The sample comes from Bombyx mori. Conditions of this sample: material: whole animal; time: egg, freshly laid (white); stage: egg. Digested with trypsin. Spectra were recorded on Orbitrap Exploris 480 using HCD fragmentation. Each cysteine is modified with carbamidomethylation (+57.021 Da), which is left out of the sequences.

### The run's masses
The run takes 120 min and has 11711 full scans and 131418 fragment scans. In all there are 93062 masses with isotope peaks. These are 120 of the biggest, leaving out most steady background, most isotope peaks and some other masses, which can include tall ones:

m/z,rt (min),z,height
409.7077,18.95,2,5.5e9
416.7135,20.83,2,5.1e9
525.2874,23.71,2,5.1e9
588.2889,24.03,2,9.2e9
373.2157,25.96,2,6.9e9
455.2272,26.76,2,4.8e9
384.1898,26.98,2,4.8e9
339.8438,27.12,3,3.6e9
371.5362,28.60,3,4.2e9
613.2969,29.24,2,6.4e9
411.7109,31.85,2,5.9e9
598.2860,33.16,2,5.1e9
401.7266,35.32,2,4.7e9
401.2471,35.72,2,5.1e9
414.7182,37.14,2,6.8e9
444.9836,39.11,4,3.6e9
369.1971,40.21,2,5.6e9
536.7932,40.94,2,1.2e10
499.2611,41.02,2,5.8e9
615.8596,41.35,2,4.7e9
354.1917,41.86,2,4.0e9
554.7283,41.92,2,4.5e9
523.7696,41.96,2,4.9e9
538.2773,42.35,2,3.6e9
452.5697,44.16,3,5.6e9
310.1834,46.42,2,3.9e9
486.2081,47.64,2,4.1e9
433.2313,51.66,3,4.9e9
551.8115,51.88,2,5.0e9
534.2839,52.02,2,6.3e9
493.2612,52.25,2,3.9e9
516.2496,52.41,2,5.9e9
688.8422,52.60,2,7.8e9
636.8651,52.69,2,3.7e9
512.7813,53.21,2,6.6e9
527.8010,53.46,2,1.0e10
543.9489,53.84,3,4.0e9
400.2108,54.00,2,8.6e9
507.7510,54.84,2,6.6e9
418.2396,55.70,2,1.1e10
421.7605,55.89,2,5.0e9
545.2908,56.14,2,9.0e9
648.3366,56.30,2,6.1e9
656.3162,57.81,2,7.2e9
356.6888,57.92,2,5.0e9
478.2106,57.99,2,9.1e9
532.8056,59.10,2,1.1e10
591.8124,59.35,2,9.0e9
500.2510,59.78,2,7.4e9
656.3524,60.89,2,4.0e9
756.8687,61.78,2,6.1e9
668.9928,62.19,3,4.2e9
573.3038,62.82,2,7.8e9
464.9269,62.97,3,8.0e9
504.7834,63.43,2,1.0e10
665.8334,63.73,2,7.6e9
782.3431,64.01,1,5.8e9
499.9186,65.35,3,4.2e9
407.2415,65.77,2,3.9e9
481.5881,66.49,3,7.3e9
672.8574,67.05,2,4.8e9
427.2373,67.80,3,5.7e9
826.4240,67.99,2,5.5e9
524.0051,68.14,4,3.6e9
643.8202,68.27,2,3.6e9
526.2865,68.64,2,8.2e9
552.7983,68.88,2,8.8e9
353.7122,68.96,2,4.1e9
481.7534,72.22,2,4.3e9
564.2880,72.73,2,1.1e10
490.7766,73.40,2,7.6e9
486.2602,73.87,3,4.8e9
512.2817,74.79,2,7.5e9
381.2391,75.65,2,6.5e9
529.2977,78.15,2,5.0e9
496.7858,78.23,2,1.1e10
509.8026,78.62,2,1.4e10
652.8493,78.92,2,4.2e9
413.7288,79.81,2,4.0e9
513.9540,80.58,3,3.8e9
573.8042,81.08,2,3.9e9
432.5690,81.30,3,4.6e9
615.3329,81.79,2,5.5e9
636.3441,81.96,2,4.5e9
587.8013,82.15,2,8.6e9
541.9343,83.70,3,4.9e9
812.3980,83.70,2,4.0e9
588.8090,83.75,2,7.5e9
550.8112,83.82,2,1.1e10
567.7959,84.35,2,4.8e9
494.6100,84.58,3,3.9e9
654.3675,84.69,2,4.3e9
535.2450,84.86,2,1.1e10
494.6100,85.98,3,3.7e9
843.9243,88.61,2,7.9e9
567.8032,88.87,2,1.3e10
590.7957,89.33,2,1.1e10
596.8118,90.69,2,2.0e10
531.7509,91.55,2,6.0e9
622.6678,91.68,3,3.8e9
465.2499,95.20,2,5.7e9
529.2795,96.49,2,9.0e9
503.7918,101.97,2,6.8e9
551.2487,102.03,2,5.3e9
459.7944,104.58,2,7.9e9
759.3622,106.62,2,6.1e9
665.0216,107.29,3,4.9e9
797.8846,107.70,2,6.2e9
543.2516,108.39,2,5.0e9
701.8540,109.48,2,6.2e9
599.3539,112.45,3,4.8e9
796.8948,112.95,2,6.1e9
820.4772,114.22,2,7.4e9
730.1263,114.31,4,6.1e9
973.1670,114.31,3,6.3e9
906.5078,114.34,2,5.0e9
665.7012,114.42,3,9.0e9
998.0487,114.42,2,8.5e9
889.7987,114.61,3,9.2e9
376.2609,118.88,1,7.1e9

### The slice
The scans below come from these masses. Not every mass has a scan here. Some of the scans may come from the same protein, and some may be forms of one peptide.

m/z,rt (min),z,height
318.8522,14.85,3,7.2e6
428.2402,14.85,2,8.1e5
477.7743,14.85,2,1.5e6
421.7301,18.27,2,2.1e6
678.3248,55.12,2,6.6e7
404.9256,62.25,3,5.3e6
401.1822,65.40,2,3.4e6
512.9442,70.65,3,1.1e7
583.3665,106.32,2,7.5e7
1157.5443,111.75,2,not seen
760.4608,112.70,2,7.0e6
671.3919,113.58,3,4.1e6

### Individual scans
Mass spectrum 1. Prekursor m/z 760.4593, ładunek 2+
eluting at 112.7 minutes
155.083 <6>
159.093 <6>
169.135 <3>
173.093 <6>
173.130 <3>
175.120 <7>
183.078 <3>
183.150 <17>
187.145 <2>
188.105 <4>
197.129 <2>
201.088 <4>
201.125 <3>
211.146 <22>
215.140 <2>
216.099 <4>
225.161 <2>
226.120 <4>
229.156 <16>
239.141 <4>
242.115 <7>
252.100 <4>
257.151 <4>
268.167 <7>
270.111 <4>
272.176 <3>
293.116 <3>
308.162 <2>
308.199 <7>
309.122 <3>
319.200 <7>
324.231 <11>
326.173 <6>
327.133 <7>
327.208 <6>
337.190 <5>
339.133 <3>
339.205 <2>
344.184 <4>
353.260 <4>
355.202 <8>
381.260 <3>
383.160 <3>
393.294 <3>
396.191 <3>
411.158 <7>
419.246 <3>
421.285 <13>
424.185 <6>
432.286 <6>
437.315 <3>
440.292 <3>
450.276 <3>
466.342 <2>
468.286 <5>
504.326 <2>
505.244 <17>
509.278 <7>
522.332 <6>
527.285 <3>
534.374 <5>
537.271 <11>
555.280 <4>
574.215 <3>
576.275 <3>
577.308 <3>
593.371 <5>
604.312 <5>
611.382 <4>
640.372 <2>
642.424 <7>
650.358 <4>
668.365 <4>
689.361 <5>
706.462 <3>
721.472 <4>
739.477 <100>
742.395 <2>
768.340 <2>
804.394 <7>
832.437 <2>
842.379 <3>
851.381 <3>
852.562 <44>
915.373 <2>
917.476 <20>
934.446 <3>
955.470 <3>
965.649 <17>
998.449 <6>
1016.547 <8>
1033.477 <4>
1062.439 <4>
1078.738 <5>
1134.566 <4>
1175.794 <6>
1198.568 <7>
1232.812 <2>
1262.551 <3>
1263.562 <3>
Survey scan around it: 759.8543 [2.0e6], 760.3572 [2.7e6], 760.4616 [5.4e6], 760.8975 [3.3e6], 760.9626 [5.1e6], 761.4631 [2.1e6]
Match: EASGPLILPPIITAK
Confidence: very high
Source protein: Beta-1,3-glucan-binding protein (Q9NL89)
Matched peaks: 173.093 (a2) | 183.078 (b2-H2O) | 201.088 (b2) | 201.125 (y2-NH3) | 216.099 (int(ASG)) | 242.115 (int(SGP)) | 268.167 (int(GPL)) | 270.111 (b3-H2O) | 308.199 (int(LPP)) | 319.200 (y3) | 324.231 (int(PLI)) | 327.133 (b4-H2O) | 355.202 (int(SGPL)) | 421.285 (int(ILPP)) | 424.185 (b5-H2O) | 432.286 (y4) | 437.315 (int(PLIL)) | 522.332 (int(PPIIT)) | 527.285 (a6) | 537.271 (b6-H2O) | 555.280 (b6) | 593.371 (int(PPIITA)) | 640.372 (a7) | 642.424 (y6) | 650.358 (b7-H2O) | 668.365 (b7) | 721.472 (y7-H2O) | 739.477 (y7) | 852.562 (y8) | 965.649 (y9) | 1078.738 (y10) | 1175.794 (y11) | 1232.812 (y12)

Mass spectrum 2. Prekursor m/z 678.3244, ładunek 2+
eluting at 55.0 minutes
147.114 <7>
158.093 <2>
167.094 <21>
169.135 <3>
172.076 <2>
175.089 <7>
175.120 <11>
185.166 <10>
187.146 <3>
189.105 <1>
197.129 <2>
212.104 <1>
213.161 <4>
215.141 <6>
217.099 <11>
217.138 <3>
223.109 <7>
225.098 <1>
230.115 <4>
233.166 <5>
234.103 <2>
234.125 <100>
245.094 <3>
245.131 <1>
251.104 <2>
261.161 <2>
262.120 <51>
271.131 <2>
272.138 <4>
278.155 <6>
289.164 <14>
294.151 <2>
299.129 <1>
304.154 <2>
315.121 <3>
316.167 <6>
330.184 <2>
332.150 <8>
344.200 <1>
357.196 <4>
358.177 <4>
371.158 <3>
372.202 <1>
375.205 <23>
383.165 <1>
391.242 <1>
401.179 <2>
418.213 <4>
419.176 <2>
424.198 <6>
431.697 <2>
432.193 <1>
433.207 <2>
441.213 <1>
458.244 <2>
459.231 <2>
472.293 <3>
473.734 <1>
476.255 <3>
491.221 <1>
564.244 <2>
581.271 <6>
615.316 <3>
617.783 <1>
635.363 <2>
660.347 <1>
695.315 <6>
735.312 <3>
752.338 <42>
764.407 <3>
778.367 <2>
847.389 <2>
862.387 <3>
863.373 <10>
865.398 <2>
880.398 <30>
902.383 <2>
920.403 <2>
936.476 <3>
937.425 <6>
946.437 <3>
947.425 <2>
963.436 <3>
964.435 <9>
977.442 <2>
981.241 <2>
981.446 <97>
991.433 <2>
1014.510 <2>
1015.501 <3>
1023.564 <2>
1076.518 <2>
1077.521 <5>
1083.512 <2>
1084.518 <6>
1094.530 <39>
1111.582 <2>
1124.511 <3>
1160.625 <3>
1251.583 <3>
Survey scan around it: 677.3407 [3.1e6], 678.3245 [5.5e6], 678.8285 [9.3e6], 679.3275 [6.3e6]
Match: NFITQGNYENR
Confidence: very high
Source protein: Vacuolar proton pump subunit B (B3VBE3)
Matched peaks: 158.093 (y1-NH3) | 175.120 (y1) | 187.146 (int(IT-CO)) | 197.129 (int(IT-H2O)) | 212.104 (int(TQ-H2O)) | 215.141 (int(IT)) | 230.115 (int(TQ)) | 233.166 (int(FI-CO)) | 234.125 (a2) | 245.094 (b2-NH3) | 261.161 (int(FI)) | 262.120 (b2) | 272.138 (y2-NH3) | 289.164 (y2) | 357.196 (b3-H2O) | 358.177 (b3-NH3) | 375.205 (b3) | 401.179 (y3-NH3) | 431.697 (y7-H2O++) | 432.193 (y7-NH3++) | 458.244 (b4-H2O) | 459.231 (b4-NH3) | 476.255 (b4) | 491.221 (y8++) | 564.244 (y4-NH3) | 581.271 (y4) | 695.315 (y5) | 735.312 (y6-NH3) | 752.338 (y6) | 862.387 (y7-H2O) | 863.373 (y7-NH3) | 880.398 (y7) | 963.436 (y8-H2O) | 981.446 (y8) | 1076.518 (y9-H2O) | 1094.530 (y9)

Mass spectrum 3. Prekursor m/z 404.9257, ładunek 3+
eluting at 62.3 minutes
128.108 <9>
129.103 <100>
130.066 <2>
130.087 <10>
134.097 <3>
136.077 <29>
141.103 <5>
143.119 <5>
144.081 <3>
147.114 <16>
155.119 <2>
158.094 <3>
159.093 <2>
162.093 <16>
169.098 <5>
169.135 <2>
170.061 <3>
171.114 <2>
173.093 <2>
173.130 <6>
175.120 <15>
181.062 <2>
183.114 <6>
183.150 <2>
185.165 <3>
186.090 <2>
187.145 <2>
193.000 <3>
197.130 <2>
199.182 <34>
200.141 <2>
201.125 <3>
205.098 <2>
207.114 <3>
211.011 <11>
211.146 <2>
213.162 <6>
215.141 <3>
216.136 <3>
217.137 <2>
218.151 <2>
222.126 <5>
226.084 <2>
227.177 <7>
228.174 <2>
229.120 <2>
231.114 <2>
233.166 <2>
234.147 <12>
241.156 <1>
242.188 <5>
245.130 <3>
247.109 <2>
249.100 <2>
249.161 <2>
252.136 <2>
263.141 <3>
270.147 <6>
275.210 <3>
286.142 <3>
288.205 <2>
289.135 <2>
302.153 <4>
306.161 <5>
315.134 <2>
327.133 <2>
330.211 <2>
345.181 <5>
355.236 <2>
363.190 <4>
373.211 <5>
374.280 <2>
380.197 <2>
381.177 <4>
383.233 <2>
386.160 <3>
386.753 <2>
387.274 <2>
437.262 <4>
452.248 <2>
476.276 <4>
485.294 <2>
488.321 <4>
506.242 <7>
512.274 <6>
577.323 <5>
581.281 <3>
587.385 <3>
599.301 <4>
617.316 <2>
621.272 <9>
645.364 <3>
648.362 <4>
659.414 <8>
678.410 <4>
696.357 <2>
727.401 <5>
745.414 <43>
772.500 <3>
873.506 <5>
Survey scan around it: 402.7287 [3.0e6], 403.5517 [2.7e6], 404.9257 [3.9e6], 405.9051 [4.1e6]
Match: LIIKPATLESK
Confidence: very high
Source protein: Beta-1,3-glucan-binding protein (Q9NL89)
Matched peaks: 129.103 (y1-H2O) | 130.087 (y1-NH3) | 147.114 (y1) | 173.093 (y3-H2O++) | 199.182 (a2) | 216.136 (y2-H2O) | 227.177 (b2) | 234.147 (y2) | 252.136 (int(PAT-H2O)) | 270.147 (int(PAT)) | 345.181 (y3-H2O) | 363.190 (y3) | 373.211 (y7++) | 383.233 (int(PATL)) | 437.262 (y8++) | 476.276 (y4) | 512.274 (int(PATLE)) | 577.323 (y5) | 648.362 (y6) | 727.401 (y7-H2O) | 745.414 (y7) | 873.506 (y8)

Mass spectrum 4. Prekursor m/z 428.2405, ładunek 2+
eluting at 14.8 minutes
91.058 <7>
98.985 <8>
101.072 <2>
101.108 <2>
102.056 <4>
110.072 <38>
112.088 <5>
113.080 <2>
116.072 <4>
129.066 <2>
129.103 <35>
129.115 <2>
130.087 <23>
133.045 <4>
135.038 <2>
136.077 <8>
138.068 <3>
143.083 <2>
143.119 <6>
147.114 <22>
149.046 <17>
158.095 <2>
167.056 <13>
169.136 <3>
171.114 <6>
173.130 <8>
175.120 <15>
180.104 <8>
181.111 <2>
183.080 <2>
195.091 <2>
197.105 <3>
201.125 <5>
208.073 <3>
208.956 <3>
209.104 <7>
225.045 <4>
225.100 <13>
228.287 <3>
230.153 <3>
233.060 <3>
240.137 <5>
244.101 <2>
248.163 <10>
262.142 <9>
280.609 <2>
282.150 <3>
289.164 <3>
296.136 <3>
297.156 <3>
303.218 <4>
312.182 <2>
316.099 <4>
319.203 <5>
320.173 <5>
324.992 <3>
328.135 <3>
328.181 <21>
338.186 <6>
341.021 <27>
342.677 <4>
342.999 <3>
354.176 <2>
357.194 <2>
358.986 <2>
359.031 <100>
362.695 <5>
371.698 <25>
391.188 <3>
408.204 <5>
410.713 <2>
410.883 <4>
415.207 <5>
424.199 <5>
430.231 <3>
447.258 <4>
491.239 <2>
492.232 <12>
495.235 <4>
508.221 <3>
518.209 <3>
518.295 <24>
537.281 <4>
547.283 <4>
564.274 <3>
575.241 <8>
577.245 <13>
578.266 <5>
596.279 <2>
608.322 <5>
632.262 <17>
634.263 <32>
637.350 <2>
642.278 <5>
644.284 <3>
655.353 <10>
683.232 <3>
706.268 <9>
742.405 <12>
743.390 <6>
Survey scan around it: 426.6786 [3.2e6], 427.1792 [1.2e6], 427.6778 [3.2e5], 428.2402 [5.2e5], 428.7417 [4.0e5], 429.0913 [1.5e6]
Match: ISHAQATK
Confidence: very high
Source protein: Vacuolar proton pump subunit B (B3VBE3)
Matched peaks: 101.072 (immonium Q) | 101.108 (immonium K) | 110.072 (immonium H) | 129.103 (y1-H2O) | 130.087 (y1-NH3) | 147.114 (y1) | 173.130 (a2) | 201.125 (b2) | 230.153 (y2-H2O) | 248.163 (y2) | 296.136 (int(SHA)) | 319.203 (y3) | 320.173 (b3-H2O) | 328.181 (y6++) | 338.186 (b3) | 362.695 (y7-H2O++) | 371.698 (y7++) | 408.204 (int(HAQA)) | 424.199 (int(SHAQ)) | 430.231 (y4-NH3) | 447.258 (y4) | 518.295 (y5) | 537.281 (b5) | 608.322 (b6) | 637.350 (y6-H2O) | 655.353 (y6)

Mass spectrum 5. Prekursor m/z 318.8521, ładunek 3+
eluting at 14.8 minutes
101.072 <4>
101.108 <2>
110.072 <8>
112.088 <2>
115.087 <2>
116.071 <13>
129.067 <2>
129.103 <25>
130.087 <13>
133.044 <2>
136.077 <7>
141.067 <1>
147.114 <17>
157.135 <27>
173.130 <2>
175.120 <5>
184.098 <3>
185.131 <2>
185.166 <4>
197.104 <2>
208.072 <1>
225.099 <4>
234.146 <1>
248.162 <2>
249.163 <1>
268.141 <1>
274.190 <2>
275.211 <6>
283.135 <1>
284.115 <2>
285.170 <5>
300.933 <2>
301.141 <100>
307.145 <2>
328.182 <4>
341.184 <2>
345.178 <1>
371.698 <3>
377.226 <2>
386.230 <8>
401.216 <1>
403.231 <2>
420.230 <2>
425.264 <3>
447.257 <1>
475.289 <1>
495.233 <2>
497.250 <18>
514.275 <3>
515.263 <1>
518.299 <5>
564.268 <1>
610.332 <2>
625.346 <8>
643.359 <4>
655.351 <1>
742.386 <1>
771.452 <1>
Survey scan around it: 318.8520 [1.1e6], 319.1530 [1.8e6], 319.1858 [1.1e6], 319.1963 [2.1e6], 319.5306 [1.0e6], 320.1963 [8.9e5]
Against scan 4, this peptide measures about 99.07 Da heavier. The two peak together, so the shorter may have broken off the longer in the ion source. Recurring here: that scan's y1, y2, y4, y5, y6, y6++ and y7++.
Match: VISHAQATK
Confidence: very high
Source protein: Vacuolar proton pump subunit B (B3VBE3)
Matched peaks: 101.072 (immonium Q) | 101.108 (immonium K) | 110.072 (immonium H) | 116.071 (y2-NH3++) | 129.103 (y1-H2O) | 130.087 (y1-NH3) | 147.114 (y1) | 185.166 (a2) | 248.162 (y2) | 328.182 (y6++) | 371.698 (y7++) | 447.257 (y4) | 518.299 (y5) | 655.351 (y6) | 742.386 (y7)

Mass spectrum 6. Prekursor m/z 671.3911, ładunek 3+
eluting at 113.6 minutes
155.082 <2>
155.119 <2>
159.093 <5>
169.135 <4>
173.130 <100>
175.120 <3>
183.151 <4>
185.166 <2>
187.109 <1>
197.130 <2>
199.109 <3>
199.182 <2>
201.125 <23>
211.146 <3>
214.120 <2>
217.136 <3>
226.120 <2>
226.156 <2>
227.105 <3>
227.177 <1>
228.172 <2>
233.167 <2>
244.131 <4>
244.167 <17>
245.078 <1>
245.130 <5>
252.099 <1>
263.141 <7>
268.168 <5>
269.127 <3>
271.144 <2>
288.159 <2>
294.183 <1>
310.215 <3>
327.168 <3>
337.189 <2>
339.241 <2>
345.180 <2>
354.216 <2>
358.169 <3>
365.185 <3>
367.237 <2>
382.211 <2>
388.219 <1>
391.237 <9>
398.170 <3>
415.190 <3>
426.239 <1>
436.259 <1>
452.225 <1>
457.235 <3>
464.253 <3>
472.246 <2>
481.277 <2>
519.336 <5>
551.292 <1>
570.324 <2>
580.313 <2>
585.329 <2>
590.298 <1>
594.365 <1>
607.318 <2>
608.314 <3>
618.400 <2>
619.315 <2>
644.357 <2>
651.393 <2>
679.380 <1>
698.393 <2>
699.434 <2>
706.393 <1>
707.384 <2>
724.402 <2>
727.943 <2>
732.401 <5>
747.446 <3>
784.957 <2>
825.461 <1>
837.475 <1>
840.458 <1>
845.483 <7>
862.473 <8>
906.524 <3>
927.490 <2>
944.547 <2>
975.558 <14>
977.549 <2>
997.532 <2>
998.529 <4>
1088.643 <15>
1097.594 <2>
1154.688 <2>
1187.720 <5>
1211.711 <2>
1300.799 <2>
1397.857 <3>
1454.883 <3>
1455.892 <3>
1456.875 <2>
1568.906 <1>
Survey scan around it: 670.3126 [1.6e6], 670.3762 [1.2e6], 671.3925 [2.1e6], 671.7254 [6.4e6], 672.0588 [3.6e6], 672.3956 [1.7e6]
Match: TVSGVNGPLVILDEVKFPK
Confidence: very high
Source protein: Vacuolar proton pump subunit B (B3VBE3)
Matched peaks: 155.082 (int(GP)) | 173.130 (a2) | 183.151 (int(PL-CO)) | 187.109 (int(VS)) | 199.182 (int(IL-CO)) | 201.125 (b2) | 211.146 (int(PL)) | 214.120 (int(VN)) | 217.136 (int(FP-CO)) | 226.120 (int(VSG-H2O)) | 226.156 (y2-H2O) | 227.177 (int(IL)) | 228.172 (int(VK)) | 244.131 (int(VSG)) | 244.167 (y2) | 245.078 (int(DE)) | 245.130 (int(FP)) | 268.168 (int(GPL)) | 269.127 (int(NGP)) | 271.144 (int(GVN)) | 288.159 (b3) | 310.215 (int(PLV)) | 327.168 (b4-H2O) | 345.180 (b4) | 367.237 (int(GPLV)) | 382.211 (int(NGPL)) | 391.237 (y3) | 426.239 (b5-H2O) | 457.235 (int(LDEV)) | 472.246 (int(DEVK)) | 519.336 (y4) | 594.365 (y10++) | 618.400 (y5) | 699.434 (y12++) | 727.943 (y13++) | 747.446 (y6) | 784.957 (y14++) | 825.461 (b9) | 862.473 (y7) | 906.524 (y17++) | 975.558 (y8) | 1088.643 (y9) | 1187.720 (y10) | 1300.799 (y11) | 1397.857 (y12) | 1454.883 (y13) | 1455.892 (y13 isotope) | 1568.906 (y14)

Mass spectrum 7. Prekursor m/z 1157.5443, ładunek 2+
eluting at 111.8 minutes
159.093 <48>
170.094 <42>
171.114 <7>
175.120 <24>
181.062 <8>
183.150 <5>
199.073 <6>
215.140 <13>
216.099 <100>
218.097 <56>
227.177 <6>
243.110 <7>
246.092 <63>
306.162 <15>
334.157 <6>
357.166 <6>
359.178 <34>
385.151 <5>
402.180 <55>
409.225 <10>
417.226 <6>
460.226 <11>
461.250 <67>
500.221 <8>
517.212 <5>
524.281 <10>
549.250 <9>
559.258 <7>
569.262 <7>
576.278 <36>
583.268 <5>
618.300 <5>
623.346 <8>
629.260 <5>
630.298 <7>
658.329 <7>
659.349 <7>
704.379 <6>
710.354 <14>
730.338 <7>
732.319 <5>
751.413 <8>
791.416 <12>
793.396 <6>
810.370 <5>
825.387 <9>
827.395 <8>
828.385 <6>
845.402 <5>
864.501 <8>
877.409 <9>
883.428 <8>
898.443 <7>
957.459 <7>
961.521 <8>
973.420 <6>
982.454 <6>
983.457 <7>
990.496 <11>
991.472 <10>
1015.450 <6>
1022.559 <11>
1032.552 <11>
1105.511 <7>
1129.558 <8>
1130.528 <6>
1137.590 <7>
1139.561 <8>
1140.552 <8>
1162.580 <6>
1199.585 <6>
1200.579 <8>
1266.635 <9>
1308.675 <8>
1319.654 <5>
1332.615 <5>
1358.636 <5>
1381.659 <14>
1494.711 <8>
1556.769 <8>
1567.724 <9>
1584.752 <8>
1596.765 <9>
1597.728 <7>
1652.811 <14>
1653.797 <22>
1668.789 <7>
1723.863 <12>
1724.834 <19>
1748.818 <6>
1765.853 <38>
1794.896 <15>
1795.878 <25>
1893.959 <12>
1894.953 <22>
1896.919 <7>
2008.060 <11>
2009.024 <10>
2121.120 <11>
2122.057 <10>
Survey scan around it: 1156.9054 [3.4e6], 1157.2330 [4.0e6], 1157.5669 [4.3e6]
Match: SQWFPTWDEDSALQVDYVK
Confidence: very high
Source protein: Beta-1,3-glucan-binding protein (Q9NL89)
Matched peaks: 159.093 (immonium W) | 199.073 (b2-NH3) | 216.099 (b2) | 385.151 (b3-NH3) | 402.180 (b3) | 500.221 (int(PTWD)) | 524.281 (y4) | 549.250 (b4) | 623.346 (y5) | 629.260 (int(PTWDE)) | 751.413 (y6) | 864.501 (y7) | 883.428 (y15++) | 1022.559 (y9) | 1105.511 (y18-NH3++) | 1137.590 (y10) | 1266.635 (y11) | 1381.659 (y12) | 1567.724 (y13) | 1668.789 (y14) | 1748.818 (y15-NH3) | 1765.853 (y15)

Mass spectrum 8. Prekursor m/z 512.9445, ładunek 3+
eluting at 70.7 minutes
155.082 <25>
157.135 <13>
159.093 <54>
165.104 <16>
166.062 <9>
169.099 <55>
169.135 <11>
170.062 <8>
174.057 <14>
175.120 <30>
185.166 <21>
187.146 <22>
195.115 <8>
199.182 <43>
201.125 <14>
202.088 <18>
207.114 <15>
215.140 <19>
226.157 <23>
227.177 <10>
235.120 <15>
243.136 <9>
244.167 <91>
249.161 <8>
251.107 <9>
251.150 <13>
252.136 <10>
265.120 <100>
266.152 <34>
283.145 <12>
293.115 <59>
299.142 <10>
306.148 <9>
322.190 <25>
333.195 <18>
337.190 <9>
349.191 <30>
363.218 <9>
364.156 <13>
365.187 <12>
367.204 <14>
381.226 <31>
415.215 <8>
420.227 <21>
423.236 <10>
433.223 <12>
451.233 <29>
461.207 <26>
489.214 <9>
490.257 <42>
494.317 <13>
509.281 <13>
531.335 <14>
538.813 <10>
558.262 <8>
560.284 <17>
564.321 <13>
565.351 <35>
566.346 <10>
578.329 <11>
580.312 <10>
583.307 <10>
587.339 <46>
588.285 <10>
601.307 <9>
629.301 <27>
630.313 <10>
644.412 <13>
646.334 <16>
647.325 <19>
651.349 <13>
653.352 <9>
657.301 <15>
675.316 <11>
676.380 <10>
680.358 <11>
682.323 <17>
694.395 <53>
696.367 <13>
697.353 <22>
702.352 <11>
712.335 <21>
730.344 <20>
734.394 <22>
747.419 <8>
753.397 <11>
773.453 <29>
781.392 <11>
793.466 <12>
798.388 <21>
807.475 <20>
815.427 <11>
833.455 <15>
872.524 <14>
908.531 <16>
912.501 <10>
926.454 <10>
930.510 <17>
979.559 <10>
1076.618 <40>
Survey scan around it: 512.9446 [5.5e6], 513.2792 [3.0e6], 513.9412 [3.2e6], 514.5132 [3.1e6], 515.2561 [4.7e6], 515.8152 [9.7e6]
Match: YEAPPATLEAIHPK
Confidence: very high
Source protein: Beta-1,3-glucan-binding protein (Q9NL89)
Matched peaks: 226.157 (y2-H2O) | 244.167 (y2) | 265.120 (a2) | 266.152 (int(APP)) | 293.115 (b2) | 322.190 (int(AIH)) | 337.190 (int(APPA)) | 363.218 (y3-H2O) | 364.156 (b3) | 381.226 (y3) | 451.233 (int(EAIH)) | 461.207 (b4) | 494.317 (y4) | 538.813 (y10++) | 558.262 (b5) | 565.351 (y5) | 578.329 (y11-H2O++) | 587.339 (y11++) | 601.307 (a6) | 629.301 (b6) | 647.325 (b12++) | 676.380 (y6-H2O) | 694.395 (y6) | 702.352 (a7) | 712.335 (b7-H2O) | 730.344 (b7) | 807.475 (y7) | 908.531 (y8) | 979.559 (y9) | 1076.618 (y10)

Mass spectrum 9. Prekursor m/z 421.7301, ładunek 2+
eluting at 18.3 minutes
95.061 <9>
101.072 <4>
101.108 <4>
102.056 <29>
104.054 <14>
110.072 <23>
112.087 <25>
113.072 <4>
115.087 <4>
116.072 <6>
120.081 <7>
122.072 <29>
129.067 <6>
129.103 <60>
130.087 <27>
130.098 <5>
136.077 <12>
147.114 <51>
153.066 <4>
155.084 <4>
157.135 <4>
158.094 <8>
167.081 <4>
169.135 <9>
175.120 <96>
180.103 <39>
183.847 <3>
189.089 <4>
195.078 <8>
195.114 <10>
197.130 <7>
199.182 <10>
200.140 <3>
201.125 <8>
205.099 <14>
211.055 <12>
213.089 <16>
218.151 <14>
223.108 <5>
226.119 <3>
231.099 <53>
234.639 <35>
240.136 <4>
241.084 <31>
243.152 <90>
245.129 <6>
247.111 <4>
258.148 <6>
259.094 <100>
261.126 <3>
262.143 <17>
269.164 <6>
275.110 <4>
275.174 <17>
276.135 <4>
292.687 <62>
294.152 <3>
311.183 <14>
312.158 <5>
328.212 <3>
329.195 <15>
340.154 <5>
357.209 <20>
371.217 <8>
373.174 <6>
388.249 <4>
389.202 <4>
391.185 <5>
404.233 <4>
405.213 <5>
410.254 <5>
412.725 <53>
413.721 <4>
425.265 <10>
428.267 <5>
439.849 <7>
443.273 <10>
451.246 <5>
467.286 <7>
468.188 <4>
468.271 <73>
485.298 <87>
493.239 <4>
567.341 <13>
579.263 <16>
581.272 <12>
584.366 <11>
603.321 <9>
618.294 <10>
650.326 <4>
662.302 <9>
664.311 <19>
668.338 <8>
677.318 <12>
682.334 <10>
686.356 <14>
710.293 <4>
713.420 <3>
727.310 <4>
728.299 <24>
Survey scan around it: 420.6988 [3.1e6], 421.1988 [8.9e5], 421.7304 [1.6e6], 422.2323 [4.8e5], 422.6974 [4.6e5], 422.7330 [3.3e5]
Match: EEVPGRR
Confidence: moderate
Source protein: Vacuolar proton pump subunit B (B3VBE3), if the peptide is right
Matched peaks: 102.056 (a1) | 112.087 (immonium R-NH3) | 155.084 (int(PG)) | 158.094 (y1-NH3) | 169.135 (int(VP-CO)) | 175.120 (y1) | 197.130 (int(VP)) | 231.099 (a2) | 234.639 (y4-NH3++) | 241.084 (b2-H2O) | 243.152 (y4++) | 259.094 (b2) | 292.687 (y5++) | 311.183 (int(PGR)) | 340.154 (b3-H2O) | 357.209 (y6++) | 371.217 (y3-NH3) | 388.249 (y3) | 410.254 (int(VPGR)) | 412.725 (parent-H2O++) | 467.286 (y4-H2O) | 468.271 (y4-NH3) | 485.298 (y4) | 567.341 (y5-NH3) | 584.366 (y5) | 650.326 (b6-H2O) | 668.338 (b6)

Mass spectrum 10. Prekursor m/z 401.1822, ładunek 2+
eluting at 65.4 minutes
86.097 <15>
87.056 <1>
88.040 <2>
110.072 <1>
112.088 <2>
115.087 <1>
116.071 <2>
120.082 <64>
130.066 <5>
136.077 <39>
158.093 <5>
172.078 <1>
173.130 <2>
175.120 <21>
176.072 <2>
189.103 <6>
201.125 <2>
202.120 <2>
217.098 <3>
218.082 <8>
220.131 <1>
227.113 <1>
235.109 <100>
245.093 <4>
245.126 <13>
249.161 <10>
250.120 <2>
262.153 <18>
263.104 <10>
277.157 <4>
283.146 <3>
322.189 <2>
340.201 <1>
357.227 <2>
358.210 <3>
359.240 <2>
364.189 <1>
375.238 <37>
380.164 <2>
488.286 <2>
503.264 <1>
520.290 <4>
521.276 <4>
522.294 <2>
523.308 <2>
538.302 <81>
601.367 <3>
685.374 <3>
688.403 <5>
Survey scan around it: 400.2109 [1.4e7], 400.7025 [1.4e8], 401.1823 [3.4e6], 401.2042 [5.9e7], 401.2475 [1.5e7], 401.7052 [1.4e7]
Match: unidentified

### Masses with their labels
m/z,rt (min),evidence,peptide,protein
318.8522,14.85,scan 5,VISHAQATK,Vacuolar proton pump subunit B (B3VBE3)
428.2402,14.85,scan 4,ISHAQATK,Vacuolar proton pump subunit B (B3VBE3)
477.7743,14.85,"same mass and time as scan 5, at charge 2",VISHAQATK,Vacuolar proton pump subunit B (B3VBE3)
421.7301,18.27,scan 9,EEVPGRR (uncertain),"Vacuolar proton pump subunit B (B3VBE3), if the peptide is right"
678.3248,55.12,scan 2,NFITQGNYENR,Vacuolar proton pump subunit B (B3VBE3)
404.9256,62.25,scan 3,LIIKPATLESK,"Beta-1,3-glucan-binding protein (Q9NL89)"
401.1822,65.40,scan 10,no label,-
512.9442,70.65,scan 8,YEAPPATLEAIHPK,"Beta-1,3-glucan-binding protein (Q9NL89)"
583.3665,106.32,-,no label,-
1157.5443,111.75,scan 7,SQWFPTWDEDSALQVDYVK,"Beta-1,3-glucan-binding protein (Q9NL89)"
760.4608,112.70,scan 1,EASGPLILPPIITAK,"Beta-1,3-glucan-binding protein (Q9NL89)"
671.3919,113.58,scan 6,TVSGVNGPLVILDEVKFPK,Vacuolar proton pump subunit B (B3VBE3)

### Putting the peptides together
- Scans 1, 3, 7 and 8: 4 peptides of Beta-1,3-glucan-binding protein (Q9NL89). These scans cover residues 17-30, 230-240, 268-282 and 473-491 of its 495 residues.
- Scans 2, 4, 5 and 6: 4 peptides of Vacuolar proton pump subunit B (B3VBE3). These scans cover residues 4-12, 32-50 and 445-455 of its 494 residues. Scan 9 may belong here too.